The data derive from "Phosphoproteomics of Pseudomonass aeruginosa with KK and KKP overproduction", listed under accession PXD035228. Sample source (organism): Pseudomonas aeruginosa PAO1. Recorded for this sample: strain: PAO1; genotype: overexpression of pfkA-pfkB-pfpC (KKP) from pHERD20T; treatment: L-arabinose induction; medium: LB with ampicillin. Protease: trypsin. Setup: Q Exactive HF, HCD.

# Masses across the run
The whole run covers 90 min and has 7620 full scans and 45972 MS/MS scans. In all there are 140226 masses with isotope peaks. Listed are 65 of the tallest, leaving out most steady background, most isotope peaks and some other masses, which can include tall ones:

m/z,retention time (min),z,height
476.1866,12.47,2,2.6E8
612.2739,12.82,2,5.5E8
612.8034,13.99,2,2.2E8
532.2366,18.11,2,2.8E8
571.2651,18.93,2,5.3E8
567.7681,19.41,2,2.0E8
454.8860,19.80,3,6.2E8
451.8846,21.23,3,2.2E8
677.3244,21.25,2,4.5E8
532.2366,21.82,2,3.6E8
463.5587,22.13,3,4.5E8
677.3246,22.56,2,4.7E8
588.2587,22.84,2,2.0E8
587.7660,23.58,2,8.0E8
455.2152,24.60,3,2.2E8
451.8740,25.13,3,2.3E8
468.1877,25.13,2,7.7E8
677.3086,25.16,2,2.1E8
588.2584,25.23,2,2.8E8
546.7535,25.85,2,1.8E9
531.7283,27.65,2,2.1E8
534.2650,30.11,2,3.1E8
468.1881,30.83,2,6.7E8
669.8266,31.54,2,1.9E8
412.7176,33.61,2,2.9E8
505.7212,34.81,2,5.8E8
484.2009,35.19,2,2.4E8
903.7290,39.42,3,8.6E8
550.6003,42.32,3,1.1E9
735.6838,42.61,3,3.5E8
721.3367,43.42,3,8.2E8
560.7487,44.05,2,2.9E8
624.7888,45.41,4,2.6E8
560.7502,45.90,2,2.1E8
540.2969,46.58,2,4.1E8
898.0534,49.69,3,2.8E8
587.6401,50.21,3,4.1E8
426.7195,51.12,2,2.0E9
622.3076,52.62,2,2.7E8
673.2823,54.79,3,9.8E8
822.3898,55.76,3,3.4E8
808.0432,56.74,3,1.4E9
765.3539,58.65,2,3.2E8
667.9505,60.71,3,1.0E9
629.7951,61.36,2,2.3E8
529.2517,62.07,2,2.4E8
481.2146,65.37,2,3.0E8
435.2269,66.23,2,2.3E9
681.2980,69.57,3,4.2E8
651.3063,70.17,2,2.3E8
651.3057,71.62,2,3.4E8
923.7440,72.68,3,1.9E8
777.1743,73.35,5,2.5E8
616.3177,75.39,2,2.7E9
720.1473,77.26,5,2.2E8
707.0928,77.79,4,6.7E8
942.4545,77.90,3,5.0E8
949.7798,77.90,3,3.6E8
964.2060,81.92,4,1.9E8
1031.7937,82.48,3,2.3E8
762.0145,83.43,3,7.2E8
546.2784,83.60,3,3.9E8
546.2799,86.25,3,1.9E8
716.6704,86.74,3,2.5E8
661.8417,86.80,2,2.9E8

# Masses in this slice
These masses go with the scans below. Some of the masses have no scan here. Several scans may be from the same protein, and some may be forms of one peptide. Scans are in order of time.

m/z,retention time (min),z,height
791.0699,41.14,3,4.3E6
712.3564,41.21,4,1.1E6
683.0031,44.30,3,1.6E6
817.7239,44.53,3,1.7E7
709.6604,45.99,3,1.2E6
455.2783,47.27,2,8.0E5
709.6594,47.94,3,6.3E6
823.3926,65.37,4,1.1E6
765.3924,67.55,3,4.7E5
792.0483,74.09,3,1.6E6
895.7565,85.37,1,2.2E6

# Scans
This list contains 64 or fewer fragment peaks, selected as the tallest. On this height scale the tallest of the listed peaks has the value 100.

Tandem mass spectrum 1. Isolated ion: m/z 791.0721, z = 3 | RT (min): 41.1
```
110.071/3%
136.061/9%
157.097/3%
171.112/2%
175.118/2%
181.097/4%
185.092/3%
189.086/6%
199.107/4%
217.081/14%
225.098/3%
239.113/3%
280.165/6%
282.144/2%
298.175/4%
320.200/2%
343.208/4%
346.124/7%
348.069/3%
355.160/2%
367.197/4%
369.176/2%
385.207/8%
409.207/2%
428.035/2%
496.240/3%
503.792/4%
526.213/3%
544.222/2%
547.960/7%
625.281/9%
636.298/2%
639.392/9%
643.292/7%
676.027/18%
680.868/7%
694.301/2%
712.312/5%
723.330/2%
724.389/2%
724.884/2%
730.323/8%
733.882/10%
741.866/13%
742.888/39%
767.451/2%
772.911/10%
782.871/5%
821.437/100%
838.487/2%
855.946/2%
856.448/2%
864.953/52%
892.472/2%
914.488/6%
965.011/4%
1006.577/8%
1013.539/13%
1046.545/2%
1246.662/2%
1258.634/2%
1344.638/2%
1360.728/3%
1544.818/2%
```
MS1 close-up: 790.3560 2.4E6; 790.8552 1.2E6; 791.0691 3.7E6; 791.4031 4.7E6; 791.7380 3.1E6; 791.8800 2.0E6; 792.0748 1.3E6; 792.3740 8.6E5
Likeliest peptide: SEEPTVSPPSPEQPAAQPAKPAR
Posterior probability: 0.99
Competing matches: none
Explained peaks:
157.097,int(SP-CO)
171.112,int(PT-CO)
175.118,y1
181.097,int(PT-H2O)
185.092,int(SP)
189.086,a2
199.107,int(PT)
217.081,b2
280.165,int(PTV-H2O)
282.144,int(SPP)
298.175,int(PTV)
320.200,y6²⁺
343.208,y3
346.124,b3
355.160,int(PEQ)
369.176,int(SPPS)
385.207,int(PTVS)
503.792,y10²⁺
526.213,b5-H2O
544.222,b5
625.281,b6-H2O
636.298,int(PPSPEQ)
639.392,y6
643.292,b6
676.027,y20³⁺
680.868,y13²⁺
712.312,b7-H2O
724.389,y14²⁺
730.323,b7
767.451,y7
772.911,y15²⁺
821.437,y16²⁺
838.487,y8
855.946,y17-H2O²⁺
856.448,y17-NH3²⁺
864.953,y17²⁺
914.488,y18²⁺
965.011,y19²⁺
1006.577,y10
1013.539,y20²⁺
1246.662,y12-NH3
1360.728,y13
1544.818,y15

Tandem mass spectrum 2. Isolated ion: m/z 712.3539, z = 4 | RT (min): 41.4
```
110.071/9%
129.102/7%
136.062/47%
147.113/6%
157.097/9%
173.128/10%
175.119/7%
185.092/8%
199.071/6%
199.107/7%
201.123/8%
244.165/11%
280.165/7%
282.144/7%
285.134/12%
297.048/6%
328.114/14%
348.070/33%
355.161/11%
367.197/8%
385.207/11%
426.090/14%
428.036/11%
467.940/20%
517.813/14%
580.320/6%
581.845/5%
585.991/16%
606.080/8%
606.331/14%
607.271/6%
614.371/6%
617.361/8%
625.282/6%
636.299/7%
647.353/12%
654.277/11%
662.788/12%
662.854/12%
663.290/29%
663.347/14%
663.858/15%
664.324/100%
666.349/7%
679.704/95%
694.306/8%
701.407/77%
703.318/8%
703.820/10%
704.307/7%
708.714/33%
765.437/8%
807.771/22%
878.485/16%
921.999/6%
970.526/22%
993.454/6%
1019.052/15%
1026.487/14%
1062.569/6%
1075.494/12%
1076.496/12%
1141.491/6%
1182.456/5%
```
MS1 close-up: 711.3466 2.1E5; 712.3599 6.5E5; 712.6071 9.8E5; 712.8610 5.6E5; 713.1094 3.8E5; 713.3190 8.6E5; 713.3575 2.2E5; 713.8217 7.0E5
Likeliest peptide: S[Phospho]EEPTVSPPSPEQPAAQPAKPARPAAR
Posterior probability: 0.99
Competing matches: none
Explained peaks:
157.097,int(SP-CO)
173.128,int(TV-CO)
175.119,y1
185.092,int(SP)
199.071,b2-H3PO4
199.107,int(PT)
201.123,int(TV)
282.144,int(SPP)
297.048,b2
328.114,b3-H3PO4
355.161,int(PEQ)
385.207,int(PTVS)
426.090,b3
467.940,y14³⁺
517.813,y10²⁺
581.845,y11²⁺
585.991,y17³⁺
606.080,y24⁴⁺
606.331,y24⁴⁺ M+1
617.361,y12²⁺
625.282,b6-H3PO4
636.299,int(PPSPEQ)
647.353,y19³⁺
679.704,y20³⁺
701.407,y14²⁺
708.714,y21³⁺
765.437,y15²⁺
807.771,y24³⁺
878.485,y17²⁺
921.999,y18²⁺
970.526,y19²⁺
993.454,b10-H3PO4
1019.052,y20²⁺
1062.569,y21²⁺

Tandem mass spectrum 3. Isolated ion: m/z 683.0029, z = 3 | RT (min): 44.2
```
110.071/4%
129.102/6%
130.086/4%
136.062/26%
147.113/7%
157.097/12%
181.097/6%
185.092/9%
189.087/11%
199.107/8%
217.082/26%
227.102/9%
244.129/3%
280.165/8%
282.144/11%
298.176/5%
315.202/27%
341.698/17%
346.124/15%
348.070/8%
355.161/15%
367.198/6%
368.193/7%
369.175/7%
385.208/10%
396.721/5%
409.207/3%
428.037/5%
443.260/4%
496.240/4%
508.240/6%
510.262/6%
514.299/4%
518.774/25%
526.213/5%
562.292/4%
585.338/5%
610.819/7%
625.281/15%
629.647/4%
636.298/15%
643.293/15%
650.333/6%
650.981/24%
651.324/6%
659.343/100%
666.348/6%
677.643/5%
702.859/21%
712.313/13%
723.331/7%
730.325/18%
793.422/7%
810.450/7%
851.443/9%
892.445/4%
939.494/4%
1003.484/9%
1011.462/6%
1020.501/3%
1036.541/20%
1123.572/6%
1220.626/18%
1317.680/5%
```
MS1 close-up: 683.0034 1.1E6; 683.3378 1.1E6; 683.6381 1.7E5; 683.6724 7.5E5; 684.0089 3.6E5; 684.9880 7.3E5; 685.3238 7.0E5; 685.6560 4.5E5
Compared with scan 1, the neutral mass is about 324.21 Da lighter. The peaks in common include scan 1's b2, b3, b6 and b7. Shifted by that mass, divided by the ion's charge: that scan's y10²⁺ to 341.698 (y7²⁺ here), y13 to 1036.541 (y10 here), y13²⁺ to 518.774 (y10²⁺ here), y14²⁺ to 562.292 (y11²⁺ here), y15 to 1220.626 (y12 here).
Likeliest peptide: SEEPTVSPPSPEQPAAQPAK
Posterior probability: 0.99
Competing matches: none
Explained peaks:
129.102,y1-H2O
130.086,y1-NH3
147.113,y1
157.097,int(SP-CO)
181.097,int(PT-H2O)
185.092,int(SP)
189.087,a2
199.107,int(PT)
217.082,b2
227.102,int(EP)
282.144,int(SPP)
298.176,y3-NH3
315.202,y3
341.698,y7²⁺
346.124,b3
355.161,int(PEQ)
368.193,int(QPAA)
369.175,int(SPPS)
385.208,int(PTVS)
443.260,y4
508.240,int(PPSPE)
510.262,y10-NH3²⁺
514.299,y5
518.774,y10²⁺
526.213,b5-H2O
562.292,y11²⁺
585.338,y6
610.819,y12²⁺
625.281,b6-H2O
636.298,int(PPSPEQ)
643.293,b6
650.333,y13-H2O²⁺
659.343,y13²⁺
702.859,y14²⁺
712.313,b7-H2O
730.325,b7
793.422,y8-NH3
810.450,y8
851.443,y17²⁺
939.494,y9
1011.462,b10
1036.541,y10
1123.572,y11
1220.626,y12
1317.680,y13

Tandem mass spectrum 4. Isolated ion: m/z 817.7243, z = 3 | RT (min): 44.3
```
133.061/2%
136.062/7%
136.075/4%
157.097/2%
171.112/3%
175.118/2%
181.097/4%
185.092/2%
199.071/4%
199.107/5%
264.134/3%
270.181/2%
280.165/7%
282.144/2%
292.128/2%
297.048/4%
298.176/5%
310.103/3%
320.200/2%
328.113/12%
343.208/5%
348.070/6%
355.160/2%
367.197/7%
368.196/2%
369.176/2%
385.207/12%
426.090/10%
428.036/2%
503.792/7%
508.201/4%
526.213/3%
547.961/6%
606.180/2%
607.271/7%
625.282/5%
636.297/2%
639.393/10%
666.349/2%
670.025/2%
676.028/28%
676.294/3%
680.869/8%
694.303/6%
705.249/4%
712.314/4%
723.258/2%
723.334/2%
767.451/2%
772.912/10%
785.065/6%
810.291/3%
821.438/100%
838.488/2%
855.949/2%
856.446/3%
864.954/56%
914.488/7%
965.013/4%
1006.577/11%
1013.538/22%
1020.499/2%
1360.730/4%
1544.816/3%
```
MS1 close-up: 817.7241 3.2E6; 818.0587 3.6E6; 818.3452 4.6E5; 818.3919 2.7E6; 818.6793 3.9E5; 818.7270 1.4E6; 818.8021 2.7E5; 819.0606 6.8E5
Against scan 1, the neutral mass is about 79.96 Da heavier. The peaks in common include scan 1's y15, y15²⁺, y16²⁺, y17²⁺, y18²⁺, y19²⁺, y20²⁺ and y20³⁺. Moved by the same mass: scan 1's b3 to 426.090, b6 to 723.258, b7 to 810.291.
Likeliest peptide: S[Phospho]EEPTVSPPSPEQPAAQPAKPAR
Posterior probability: 0.99
Competing matches: none
Explained peaks:
157.097,int(SP-CO)
171.112,int(PT-CO)
175.118,y1
181.097,int(PT-H2O)
185.092,int(SP)
199.071,b2-H3PO4
199.107,int(PT)
264.134,int(SPP-H2O)
280.165,int(PTV-H2O)
282.144,int(SPP)
297.048,b2
298.176,int(PTV)
320.200,y6²⁺
328.113,b3-H3PO4
343.208,y3
355.160,int(PEQ)
369.176,int(SPPS)
385.207,int(PTVS)
426.090,b3
503.792,y10²⁺
526.213,b5-H3PO4
606.180,b5-H2O
625.282,b6-H3PO4
636.297,int(PPSPEQ)
639.393,y6
676.028,y20³⁺
680.869,y13²⁺
705.249,b6-H2O
712.314,b7-H3PO4
723.258,b6
767.451,y7
772.912,y15²⁺
785.065,p-H3PO4³⁺
810.291,b7
821.438,y16²⁺
838.488,y8
855.949,y17-H2O²⁺
856.446,y17-NH3²⁺
864.954,y17²⁺
914.488,y18²⁺
965.013,y19²⁺
1006.577,y10
1013.538,y20²⁺
1360.730,y13
1544.816,y15

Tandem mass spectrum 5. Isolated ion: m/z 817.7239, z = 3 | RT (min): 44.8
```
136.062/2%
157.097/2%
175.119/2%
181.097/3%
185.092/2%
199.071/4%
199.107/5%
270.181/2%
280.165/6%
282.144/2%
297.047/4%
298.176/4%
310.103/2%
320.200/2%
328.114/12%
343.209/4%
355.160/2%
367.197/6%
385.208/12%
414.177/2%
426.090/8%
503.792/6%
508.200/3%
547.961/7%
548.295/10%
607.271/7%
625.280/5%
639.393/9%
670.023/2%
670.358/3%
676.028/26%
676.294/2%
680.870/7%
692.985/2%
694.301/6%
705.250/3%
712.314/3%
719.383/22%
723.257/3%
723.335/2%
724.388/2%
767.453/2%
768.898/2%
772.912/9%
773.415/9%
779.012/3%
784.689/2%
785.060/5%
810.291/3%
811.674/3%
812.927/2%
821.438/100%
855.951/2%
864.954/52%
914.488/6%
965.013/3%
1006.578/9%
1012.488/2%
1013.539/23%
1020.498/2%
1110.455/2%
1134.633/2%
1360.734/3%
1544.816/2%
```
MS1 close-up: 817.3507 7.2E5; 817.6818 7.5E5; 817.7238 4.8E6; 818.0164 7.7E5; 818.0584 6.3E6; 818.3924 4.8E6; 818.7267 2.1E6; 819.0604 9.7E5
Same precursor as scan 4. The peaks in common include that scan's y15, y15²⁺, y16²⁺, y17²⁺, y18²⁺, y19²⁺, y20²⁺ and y20³⁺.
Likeliest peptide: S[Phospho]EEPTVSPPSPEQPAAQPAKPAR
Posterior probability: 0.99
Competing matches: none
Explained peaks:
157.097,int(SP-CO)
175.119,y1
181.097,int(PT-H2O)
185.092,int(SP)
199.071,b2-H3PO4
199.107,int(PT)
280.165,int(PTV-H2O)
282.144,int(SPP)
297.047,b2
298.176,int(PTV)
320.200,y6²⁺
328.114,b3-H3PO4
343.209,y3
355.160,int(PEQ)
385.208,int(PTVS)
426.090,b3
503.792,y10²⁺
625.280,b6-H3PO4
639.393,y6
676.028,y20³⁺
680.870,y13²⁺
705.250,b6-H2O
712.314,b7-H3PO4
723.257,b6
724.388,y14²⁺
767.453,y7
772.912,y15²⁺
773.415,y15²⁺ M+1
785.060,p-H3PO4³⁺
810.291,b7
812.927,y16-NH3²⁺
821.438,y16²⁺
855.951,y17-H2O²⁺
864.954,y17²⁺
914.488,y18²⁺
965.013,y19²⁺
1006.578,y10
1013.539,y20²⁺
1134.633,y11
1360.734,y13
1544.816,y15

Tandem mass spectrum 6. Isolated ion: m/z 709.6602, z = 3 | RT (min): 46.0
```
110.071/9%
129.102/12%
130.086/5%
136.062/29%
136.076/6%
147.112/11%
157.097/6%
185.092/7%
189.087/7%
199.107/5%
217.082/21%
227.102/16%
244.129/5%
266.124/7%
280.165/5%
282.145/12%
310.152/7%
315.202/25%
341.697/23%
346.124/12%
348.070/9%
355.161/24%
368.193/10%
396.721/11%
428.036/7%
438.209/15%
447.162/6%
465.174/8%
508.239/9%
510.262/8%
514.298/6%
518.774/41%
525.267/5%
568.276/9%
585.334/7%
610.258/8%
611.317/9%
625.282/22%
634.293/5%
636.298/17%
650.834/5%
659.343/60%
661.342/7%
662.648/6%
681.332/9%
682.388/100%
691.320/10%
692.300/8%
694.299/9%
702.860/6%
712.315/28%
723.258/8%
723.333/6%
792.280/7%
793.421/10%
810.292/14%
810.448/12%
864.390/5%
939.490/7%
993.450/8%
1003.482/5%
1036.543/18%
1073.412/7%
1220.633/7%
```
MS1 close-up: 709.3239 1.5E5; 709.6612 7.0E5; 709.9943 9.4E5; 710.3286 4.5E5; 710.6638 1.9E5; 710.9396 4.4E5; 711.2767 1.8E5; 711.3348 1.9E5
Compared with scan 3, the neutral mass is about 79.97 Da heavier. Shared peaks include that scan's y7²⁺, y8, y9, y10, y10²⁺, y12, y13²⁺ and y14²⁺. Moved by the same mass: that scan's b6 to 723.258, b7 to 810.292.
Likeliest peptide: SEEPT[Phospho]VSPPSPEQPAAQPAK
Posterior probability: 0.98
Competing matches: none
Explained peaks:
129.102,y1-H2O
130.086,y1-NH3
147.112,y1
157.097,int(SP-CO)
185.092,int(SP)
189.087,a2
199.107,int(EP-CO)
217.082,b2
227.102,int(EP)
282.145,int(SPP)
315.202,y3
341.697,y7²⁺
346.124,b3
355.161,int(PEQ)
368.193,int(QPAA)
465.174,int(PT[Phospho]VS)
508.239,int(PPSPE)
510.262,y10-NH3²⁺
514.298,y5
518.774,y10²⁺
585.334,y6
625.282,b6-H3PO4
636.298,int(PPSPEQ)
650.834,y13-NH3²⁺
659.343,y13²⁺
682.388,y7
702.860,y14²⁺
712.315,b7-H3PO4
723.258,b6
792.280,b7-H2O
793.421,y8-NH3
810.292,b7
810.448,y8
939.490,y9
993.450,b10-H3PO4
1036.543,y10
1073.412,b10-H2O
1220.633,y12

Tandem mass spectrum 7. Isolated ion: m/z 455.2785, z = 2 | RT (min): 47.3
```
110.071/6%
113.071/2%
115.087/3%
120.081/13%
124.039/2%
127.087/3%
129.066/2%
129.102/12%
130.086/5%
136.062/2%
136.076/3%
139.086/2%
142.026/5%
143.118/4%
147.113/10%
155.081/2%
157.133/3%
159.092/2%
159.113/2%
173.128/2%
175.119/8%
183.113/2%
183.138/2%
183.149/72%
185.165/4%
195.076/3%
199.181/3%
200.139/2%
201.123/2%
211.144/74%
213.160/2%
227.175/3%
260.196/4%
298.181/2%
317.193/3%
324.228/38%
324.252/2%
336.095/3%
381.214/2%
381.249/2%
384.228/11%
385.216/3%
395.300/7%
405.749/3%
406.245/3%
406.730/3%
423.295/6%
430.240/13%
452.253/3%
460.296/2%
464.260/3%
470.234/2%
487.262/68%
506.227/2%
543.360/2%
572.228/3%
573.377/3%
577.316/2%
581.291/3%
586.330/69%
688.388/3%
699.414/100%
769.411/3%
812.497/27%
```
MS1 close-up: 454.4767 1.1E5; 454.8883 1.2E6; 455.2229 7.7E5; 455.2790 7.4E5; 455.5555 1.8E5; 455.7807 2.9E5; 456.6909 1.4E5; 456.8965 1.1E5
Likeliest peptide: PLLVGPASR
Posterior probability: 0.99
Competing matches: none
Explained peaks:
127.087,int(GP-CO)
155.081,int(GP)
175.119,y1
183.149,a2
185.165,int(LV-CO)
199.181,int(LL-CO)
211.144,b2
213.160,int(LV)
227.175,int(LL)
324.228,b3
395.300,a4
423.295,b4
430.240,y4
470.234,y5-NH3
487.262,y5
586.330,y6
699.414,y7
812.497,y8

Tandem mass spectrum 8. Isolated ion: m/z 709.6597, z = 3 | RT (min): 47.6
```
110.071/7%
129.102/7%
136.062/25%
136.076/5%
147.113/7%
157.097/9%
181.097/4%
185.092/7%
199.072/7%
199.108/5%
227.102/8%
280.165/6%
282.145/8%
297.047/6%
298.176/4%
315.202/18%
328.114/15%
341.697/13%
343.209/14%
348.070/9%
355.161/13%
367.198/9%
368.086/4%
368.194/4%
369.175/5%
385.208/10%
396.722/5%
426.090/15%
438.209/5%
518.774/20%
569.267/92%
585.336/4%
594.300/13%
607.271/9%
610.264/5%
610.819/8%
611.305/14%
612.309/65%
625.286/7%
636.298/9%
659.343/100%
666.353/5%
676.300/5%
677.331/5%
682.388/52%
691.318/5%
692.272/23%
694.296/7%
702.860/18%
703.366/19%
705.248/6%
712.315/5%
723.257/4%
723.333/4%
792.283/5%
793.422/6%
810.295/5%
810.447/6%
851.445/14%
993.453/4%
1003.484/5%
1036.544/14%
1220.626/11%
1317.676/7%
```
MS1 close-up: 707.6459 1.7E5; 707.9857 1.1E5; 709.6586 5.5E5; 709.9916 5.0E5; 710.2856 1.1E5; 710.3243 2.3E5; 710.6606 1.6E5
Same precursor as scan 6, but 2 min later. A modification may sit on another residue here, which would move the fragments between the two sites. Recurring here: scan 6's y7, y7²⁺, y8, y10, y10²⁺, y12, y13²⁺ and y14²⁺.
Likeliest peptide: S[Phospho]EEPTVSPPSPEQPAAQPAK
Posterior probability: 0.99
Competing matches: none
Explained peaks:
129.102,y1-H2O
147.113,y1
157.097,int(SP-CO)
181.097,int(PT-H2O)
185.092,int(SP)
199.072,b2-H3PO4
199.108,int(PT)
227.102,int(EP)
282.145,int(SPP)
297.047,b2
298.176,y3-NH3
315.202,y3
328.114,b3-H3PO4
341.697,y7²⁺
355.161,int(PEQ)
368.194,int(QPAA)
369.175,int(SPPS)
385.208,int(PTVS)
426.090,b3
518.774,y10²⁺
585.336,y6
610.819,y12²⁺
625.286,b6-H3PO4
636.298,int(PPSPEQ)
659.343,y13²⁺
682.388,y7
702.860,y14²⁺
703.366,y14²⁺ M+1
705.248,b6-H2O
712.315,b7-H3PO4
723.257,b6
792.283,b7-H2O
793.422,y8-NH3
810.295,b7
810.447,y8
851.445,y17²⁺
993.453,b10-H3PO4
1036.544,y10
1220.626,y12
1317.676,y13

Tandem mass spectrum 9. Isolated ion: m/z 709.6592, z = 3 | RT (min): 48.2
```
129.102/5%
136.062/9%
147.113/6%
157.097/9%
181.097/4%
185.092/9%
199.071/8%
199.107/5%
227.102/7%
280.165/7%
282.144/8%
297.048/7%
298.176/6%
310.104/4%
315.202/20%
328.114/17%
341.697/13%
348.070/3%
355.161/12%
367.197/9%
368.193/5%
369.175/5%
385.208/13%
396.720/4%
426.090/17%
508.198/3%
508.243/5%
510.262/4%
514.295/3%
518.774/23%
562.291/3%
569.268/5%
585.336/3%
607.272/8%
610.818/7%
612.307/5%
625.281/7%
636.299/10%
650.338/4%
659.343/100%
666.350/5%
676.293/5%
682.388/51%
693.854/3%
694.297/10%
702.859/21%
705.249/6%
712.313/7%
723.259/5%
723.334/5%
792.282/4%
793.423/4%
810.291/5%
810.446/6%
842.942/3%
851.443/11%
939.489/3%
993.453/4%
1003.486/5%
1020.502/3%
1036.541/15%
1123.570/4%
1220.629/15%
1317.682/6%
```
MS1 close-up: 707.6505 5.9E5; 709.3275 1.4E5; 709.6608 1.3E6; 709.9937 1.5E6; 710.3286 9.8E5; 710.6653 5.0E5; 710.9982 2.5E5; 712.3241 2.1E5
Same precursor as scan 8. Shared peaks include that scan's y10, y10²⁺, y12, y12²⁺, y13, y13²⁺, y14²⁺ and y17²⁺.
Likeliest peptide: S[Phospho]EEPTVSPPSPEQPAAQPAK
Posterior probability: 0.99
Competing matches: none
Explained peaks:
129.102,y1-H2O
147.113,y1
157.097,int(SP-CO)
181.097,int(PT-H2O)
185.092,int(SP)
199.071,b2-H3PO4
199.107,int(PT)
227.102,int(EP)
282.144,int(SPP)
297.048,b2
298.176,y3-NH3
315.202,y3
328.114,b3-H3PO4
341.697,y7²⁺
355.161,int(PEQ)
368.193,int(QPAA)
369.175,int(SPPS)
385.208,int(PTVS)
426.090,b3
508.243,int(PPSPE)
510.262,y10-NH3²⁺
514.295,y5
518.774,y10²⁺
562.291,y11²⁺
585.336,y6
610.818,y12²⁺
625.281,b6-H3PO4
636.299,int(PPSPEQ)
650.338,y13-H2O²⁺
659.343,y13²⁺
682.388,y7
693.854,y14-H2O²⁺
702.859,y14²⁺
705.249,b6-H2O
712.313,b7-H3PO4
723.259,b6
792.282,b7-H2O
793.423,y8-NH3
810.291,b7
810.446,y8
851.443,y17²⁺
939.489,y9
993.453,b10-H3PO4
1036.541,y10
1123.570,y11
1220.629,y12
1317.682,y13

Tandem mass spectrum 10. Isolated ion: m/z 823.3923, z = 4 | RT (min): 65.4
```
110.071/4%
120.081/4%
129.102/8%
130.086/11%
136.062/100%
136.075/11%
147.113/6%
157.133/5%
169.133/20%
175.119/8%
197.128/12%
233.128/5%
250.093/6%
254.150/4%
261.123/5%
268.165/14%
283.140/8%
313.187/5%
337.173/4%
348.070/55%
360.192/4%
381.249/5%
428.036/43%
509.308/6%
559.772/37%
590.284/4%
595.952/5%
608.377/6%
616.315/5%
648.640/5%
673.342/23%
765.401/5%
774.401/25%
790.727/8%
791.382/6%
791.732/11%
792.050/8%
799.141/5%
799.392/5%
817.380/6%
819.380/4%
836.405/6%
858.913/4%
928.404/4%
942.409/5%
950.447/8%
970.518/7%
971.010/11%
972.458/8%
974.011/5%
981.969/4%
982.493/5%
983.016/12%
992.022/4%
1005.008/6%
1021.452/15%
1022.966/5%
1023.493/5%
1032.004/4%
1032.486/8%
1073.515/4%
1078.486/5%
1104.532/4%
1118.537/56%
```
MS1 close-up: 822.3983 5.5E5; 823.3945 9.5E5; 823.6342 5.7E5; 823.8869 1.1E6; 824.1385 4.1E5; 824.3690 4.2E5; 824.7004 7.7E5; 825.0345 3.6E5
Likeliest peptide: PVALQVAS[Phospho]APHGSSEDSTSASLPANYPYHTR
Posterior probability: 0.30
Competing matches: PVALQVASAPHGS[Phospho]SEDSTSASLPANYPYHTR, probability 0.15; PVALQVASAPHGSS[Phospho]EDSTSASLPANYPYHTR, probability 0.10; PVALQVASAPHGSSEDS[Phospho]TSASLPANYPYHTR, probability 0.10; something unlisted, probability 0.35
The fragments leave the site open.
Explained peaks for the leading candidate:
110.071,H immonium
136.075,Y immonium
169.133,a2
175.119,y1
197.128,b2
268.165,b3
283.140,int(PAN)
313.187,int(ALQ)
337.173,y5²⁺
381.249,b4
509.308,b5
559.772,y9²⁺
608.377,b6
616.315,y10²⁺
673.342,y5
819.380,y6-NH3
836.405,y6
858.913,b18-H3PO4²⁺
942.409,b19-H2O²⁺
950.447,y7
1021.452,b21-H2O²⁺
1078.486,b22-NH3²⁺
1118.537,y9

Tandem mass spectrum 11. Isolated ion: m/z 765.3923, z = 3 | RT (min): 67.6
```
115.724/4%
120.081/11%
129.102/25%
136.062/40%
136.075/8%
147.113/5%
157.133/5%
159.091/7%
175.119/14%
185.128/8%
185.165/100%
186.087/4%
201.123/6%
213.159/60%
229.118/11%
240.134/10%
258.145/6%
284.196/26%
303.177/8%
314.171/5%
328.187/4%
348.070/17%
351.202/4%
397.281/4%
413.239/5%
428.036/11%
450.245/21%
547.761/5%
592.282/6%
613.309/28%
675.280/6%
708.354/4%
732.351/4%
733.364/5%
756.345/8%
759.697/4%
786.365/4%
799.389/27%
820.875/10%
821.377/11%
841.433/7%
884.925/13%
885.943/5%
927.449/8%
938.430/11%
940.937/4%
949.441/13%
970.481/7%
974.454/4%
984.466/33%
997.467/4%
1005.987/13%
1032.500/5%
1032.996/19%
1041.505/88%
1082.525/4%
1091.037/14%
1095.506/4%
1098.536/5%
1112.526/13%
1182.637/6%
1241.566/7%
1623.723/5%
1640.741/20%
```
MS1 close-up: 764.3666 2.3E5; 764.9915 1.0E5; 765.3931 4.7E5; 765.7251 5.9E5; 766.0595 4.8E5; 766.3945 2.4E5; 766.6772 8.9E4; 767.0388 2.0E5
Likeliest peptide: IVALEKPSSQEQGQWYFQR
Posterior probability: 0.99
Competing matches: none
Explained peaks:
120.081,F immonium
136.075,Y immonium
157.133,int(AL-CO)
159.091,W immonium
175.119,y1
185.128,int(AL)
185.165,a2
186.087,int(QG)
213.159,b2
240.134,int(EK-H2O)
258.145,int(EK)
284.196,b3
303.177,y2
314.171,int(ALE)
397.281,b4
413.239,int(VALE)
450.245,y3
613.309,y4
799.389,y5
820.875,y13²⁺
821.377,y13²⁺ M+1
841.433,b15²⁺
884.925,y14²⁺
927.449,y6
940.937,y15-NH3²⁺
949.441,y15²⁺
984.466,y7
997.467,y16-NH3²⁺
1005.987,y16²⁺
1032.500,y17-H2O²⁺
1032.996,y17-NH3²⁺
1041.505,y17²⁺
1082.525,y18-NH3²⁺
1091.037,y18²⁺
1095.506,y8-NH3
1112.526,y8
1182.637,b11
1241.566,y9
1623.723,y13-NH3
1640.741,y13

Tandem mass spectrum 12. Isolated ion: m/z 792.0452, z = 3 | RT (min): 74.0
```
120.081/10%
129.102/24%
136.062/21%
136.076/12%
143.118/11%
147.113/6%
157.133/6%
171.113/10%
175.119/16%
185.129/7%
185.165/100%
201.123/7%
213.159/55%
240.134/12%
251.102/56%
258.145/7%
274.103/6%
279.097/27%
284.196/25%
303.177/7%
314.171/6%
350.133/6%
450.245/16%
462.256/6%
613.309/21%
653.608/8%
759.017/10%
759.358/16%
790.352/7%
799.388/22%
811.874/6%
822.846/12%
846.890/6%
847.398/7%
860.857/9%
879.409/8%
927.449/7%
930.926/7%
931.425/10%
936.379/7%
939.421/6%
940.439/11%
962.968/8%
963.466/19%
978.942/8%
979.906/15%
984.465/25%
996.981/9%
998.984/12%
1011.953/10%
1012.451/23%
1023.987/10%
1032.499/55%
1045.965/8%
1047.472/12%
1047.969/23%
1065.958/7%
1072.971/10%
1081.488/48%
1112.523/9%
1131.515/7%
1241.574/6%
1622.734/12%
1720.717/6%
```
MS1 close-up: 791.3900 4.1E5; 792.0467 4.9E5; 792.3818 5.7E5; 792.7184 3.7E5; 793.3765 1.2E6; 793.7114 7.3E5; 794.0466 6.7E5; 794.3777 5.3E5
Compared with scan 11, the neutral mass is about 79.96 Da heavier. The peaks in common include scan 11's y2, y3, y4, y5, y6, y7, y8 and y9. Moved by the same mass, divided by the ion's charge: scan 11's y13 to 1720.717, y13²⁺ to 860.857, y16²⁺ to 1045.965, y17²⁺ to 1081.488.
Likeliest peptide: IVALEKPSS[Phospho]QEQGQWYFQR
Posterior probability: 0.60
Competing matches: IVALEKPS[Phospho]SQEQGQWYFQR, probability 0.40
The fragments leave the site open.
Explained peaks for the leading candidate:
120.081,F immonium
136.076,Y immonium
143.118,int(VA-CO)
157.133,int(AL-CO)
171.113,int(VA)
175.119,y1
185.129,int(AL)
185.165,a2
213.159,b2
240.134,int(EK-H2O)
258.145,int(EK)
284.196,b3
303.177,y2
314.171,int(ALE)
450.245,y3
613.309,y4
799.388,y5
811.874,y13-H3PO4²⁺
860.857,y13²⁺
927.449,y6
940.439,y15-H3PO4²⁺
984.465,y7
996.981,y16-H3PO4²⁺
1032.499,y17-H3PO4²⁺
1045.965,y16²⁺
1072.971,y17-NH3²⁺
1081.488,y17²⁺
1112.523,y8
1241.574,y9
1622.734,y13-H3PO4
1720.717,y13

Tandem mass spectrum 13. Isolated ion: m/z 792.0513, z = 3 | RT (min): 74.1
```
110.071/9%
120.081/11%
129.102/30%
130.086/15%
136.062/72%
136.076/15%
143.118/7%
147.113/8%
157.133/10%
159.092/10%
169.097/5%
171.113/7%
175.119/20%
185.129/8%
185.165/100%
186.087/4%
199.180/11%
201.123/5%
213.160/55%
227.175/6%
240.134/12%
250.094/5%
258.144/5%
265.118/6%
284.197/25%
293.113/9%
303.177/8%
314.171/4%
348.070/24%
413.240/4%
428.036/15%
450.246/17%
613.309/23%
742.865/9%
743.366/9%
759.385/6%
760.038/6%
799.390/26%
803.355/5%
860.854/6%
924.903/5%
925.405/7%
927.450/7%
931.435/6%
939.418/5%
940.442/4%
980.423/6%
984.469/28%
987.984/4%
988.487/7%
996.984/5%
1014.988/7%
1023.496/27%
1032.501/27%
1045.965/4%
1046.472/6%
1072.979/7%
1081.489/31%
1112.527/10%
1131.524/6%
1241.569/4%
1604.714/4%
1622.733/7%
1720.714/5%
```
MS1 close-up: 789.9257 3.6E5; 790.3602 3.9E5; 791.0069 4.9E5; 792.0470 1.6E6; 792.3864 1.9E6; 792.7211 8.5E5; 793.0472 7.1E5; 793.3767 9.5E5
Relative to scan 11, this peptide measures about 79.98 Da heavier. The peaks in common include that scan's y2, y3, y4, y5, y6, y7, y8 and y9. Shifted by that mass, divided by the ion's charge: scan 11's y13 to 1720.714, y13²⁺ to 860.854, y14²⁺ to 924.903, y16²⁺ to 1045.965, y17²⁺ to 1081.489.
Likeliest peptide: IVALEKPSS[Phospho]QEQGQWYFQR
Posterior probability: 0.55
Competing matches: IVALEKPS[Phospho]SQEQGQWYFQR, probability 0.40
The fragments leave the site open.
Explained peaks for the leading candidate:
120.081,F immonium
136.076,Y immonium
143.118,int(VA-CO)
157.133,int(AL-CO)
159.092,W immonium
171.113,int(VA)
175.119,y1
185.129,int(AL)
185.165,a2
186.087,int(QG)
213.160,b2
240.134,int(EK-H2O)
258.144,int(EK)
284.197,b3
303.177,y2
314.171,int(ALE)
413.240,int(VALE)
450.246,y3
613.309,y4
759.385,p-H3PO4³⁺
799.390,y5
860.854,y13²⁺
924.903,y14²⁺
925.405,y14²⁺ M+1
927.450,y6
940.442,y15-H3PO4²⁺
980.423,y15-H2O²⁺
984.469,y7
996.984,y16-H3PO4²⁺
1032.501,y17-H3PO4²⁺
1045.965,y16²⁺
1046.472,y16²⁺ M+1
1072.979,y17-NH3²⁺
1081.489,y17²⁺
1112.527,y8
1241.569,y9
1622.733,y13-H3PO4
1720.714,y13

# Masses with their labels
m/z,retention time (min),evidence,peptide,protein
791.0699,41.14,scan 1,SEEPTVSPPSPEQPAAQPAKPAR,ppk2
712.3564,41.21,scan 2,S[Phospho]EEPTVSPPSPEQPAAQPAKPARPAAR,ppk2
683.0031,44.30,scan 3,SEEPTVSPPSPEQPAAQPAK,ppk2
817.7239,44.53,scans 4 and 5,S[Phospho]EEPTVSPPSPEQPAAQPAKPAR,ppk2
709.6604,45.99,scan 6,SEEPT[Phospho]VSPPSPEQPAAQPAK,ppk2
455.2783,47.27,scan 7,PLLVGPASR,ppk2
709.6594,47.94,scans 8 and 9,S[Phospho]EEPTVSPPSPEQPAAQPAK,ppk2
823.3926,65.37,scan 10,PVALQVAS[Phospho]APHGSSEDSTSASLPANYPYHTR (only a guess),"ppk2, if the peptide is right"
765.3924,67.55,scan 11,IVALEKPSSQEQGQWYFQR,ppk2
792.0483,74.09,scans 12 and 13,IVALEKPSS[Phospho]QEQGQWYFQR (site uncertain),ppk2
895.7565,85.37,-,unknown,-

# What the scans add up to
- Scans 1, 2, 3, 4, 5, 6, 7, 8, 9, 11, 12 and 13: 5 peptides of GDP-polyphosphate phosphotransferase (ppk2, Q9I6Z1). These scans cover residues 2-28, 150-168 and 324-332 of its 357 residues. Scan 10 may belong here too.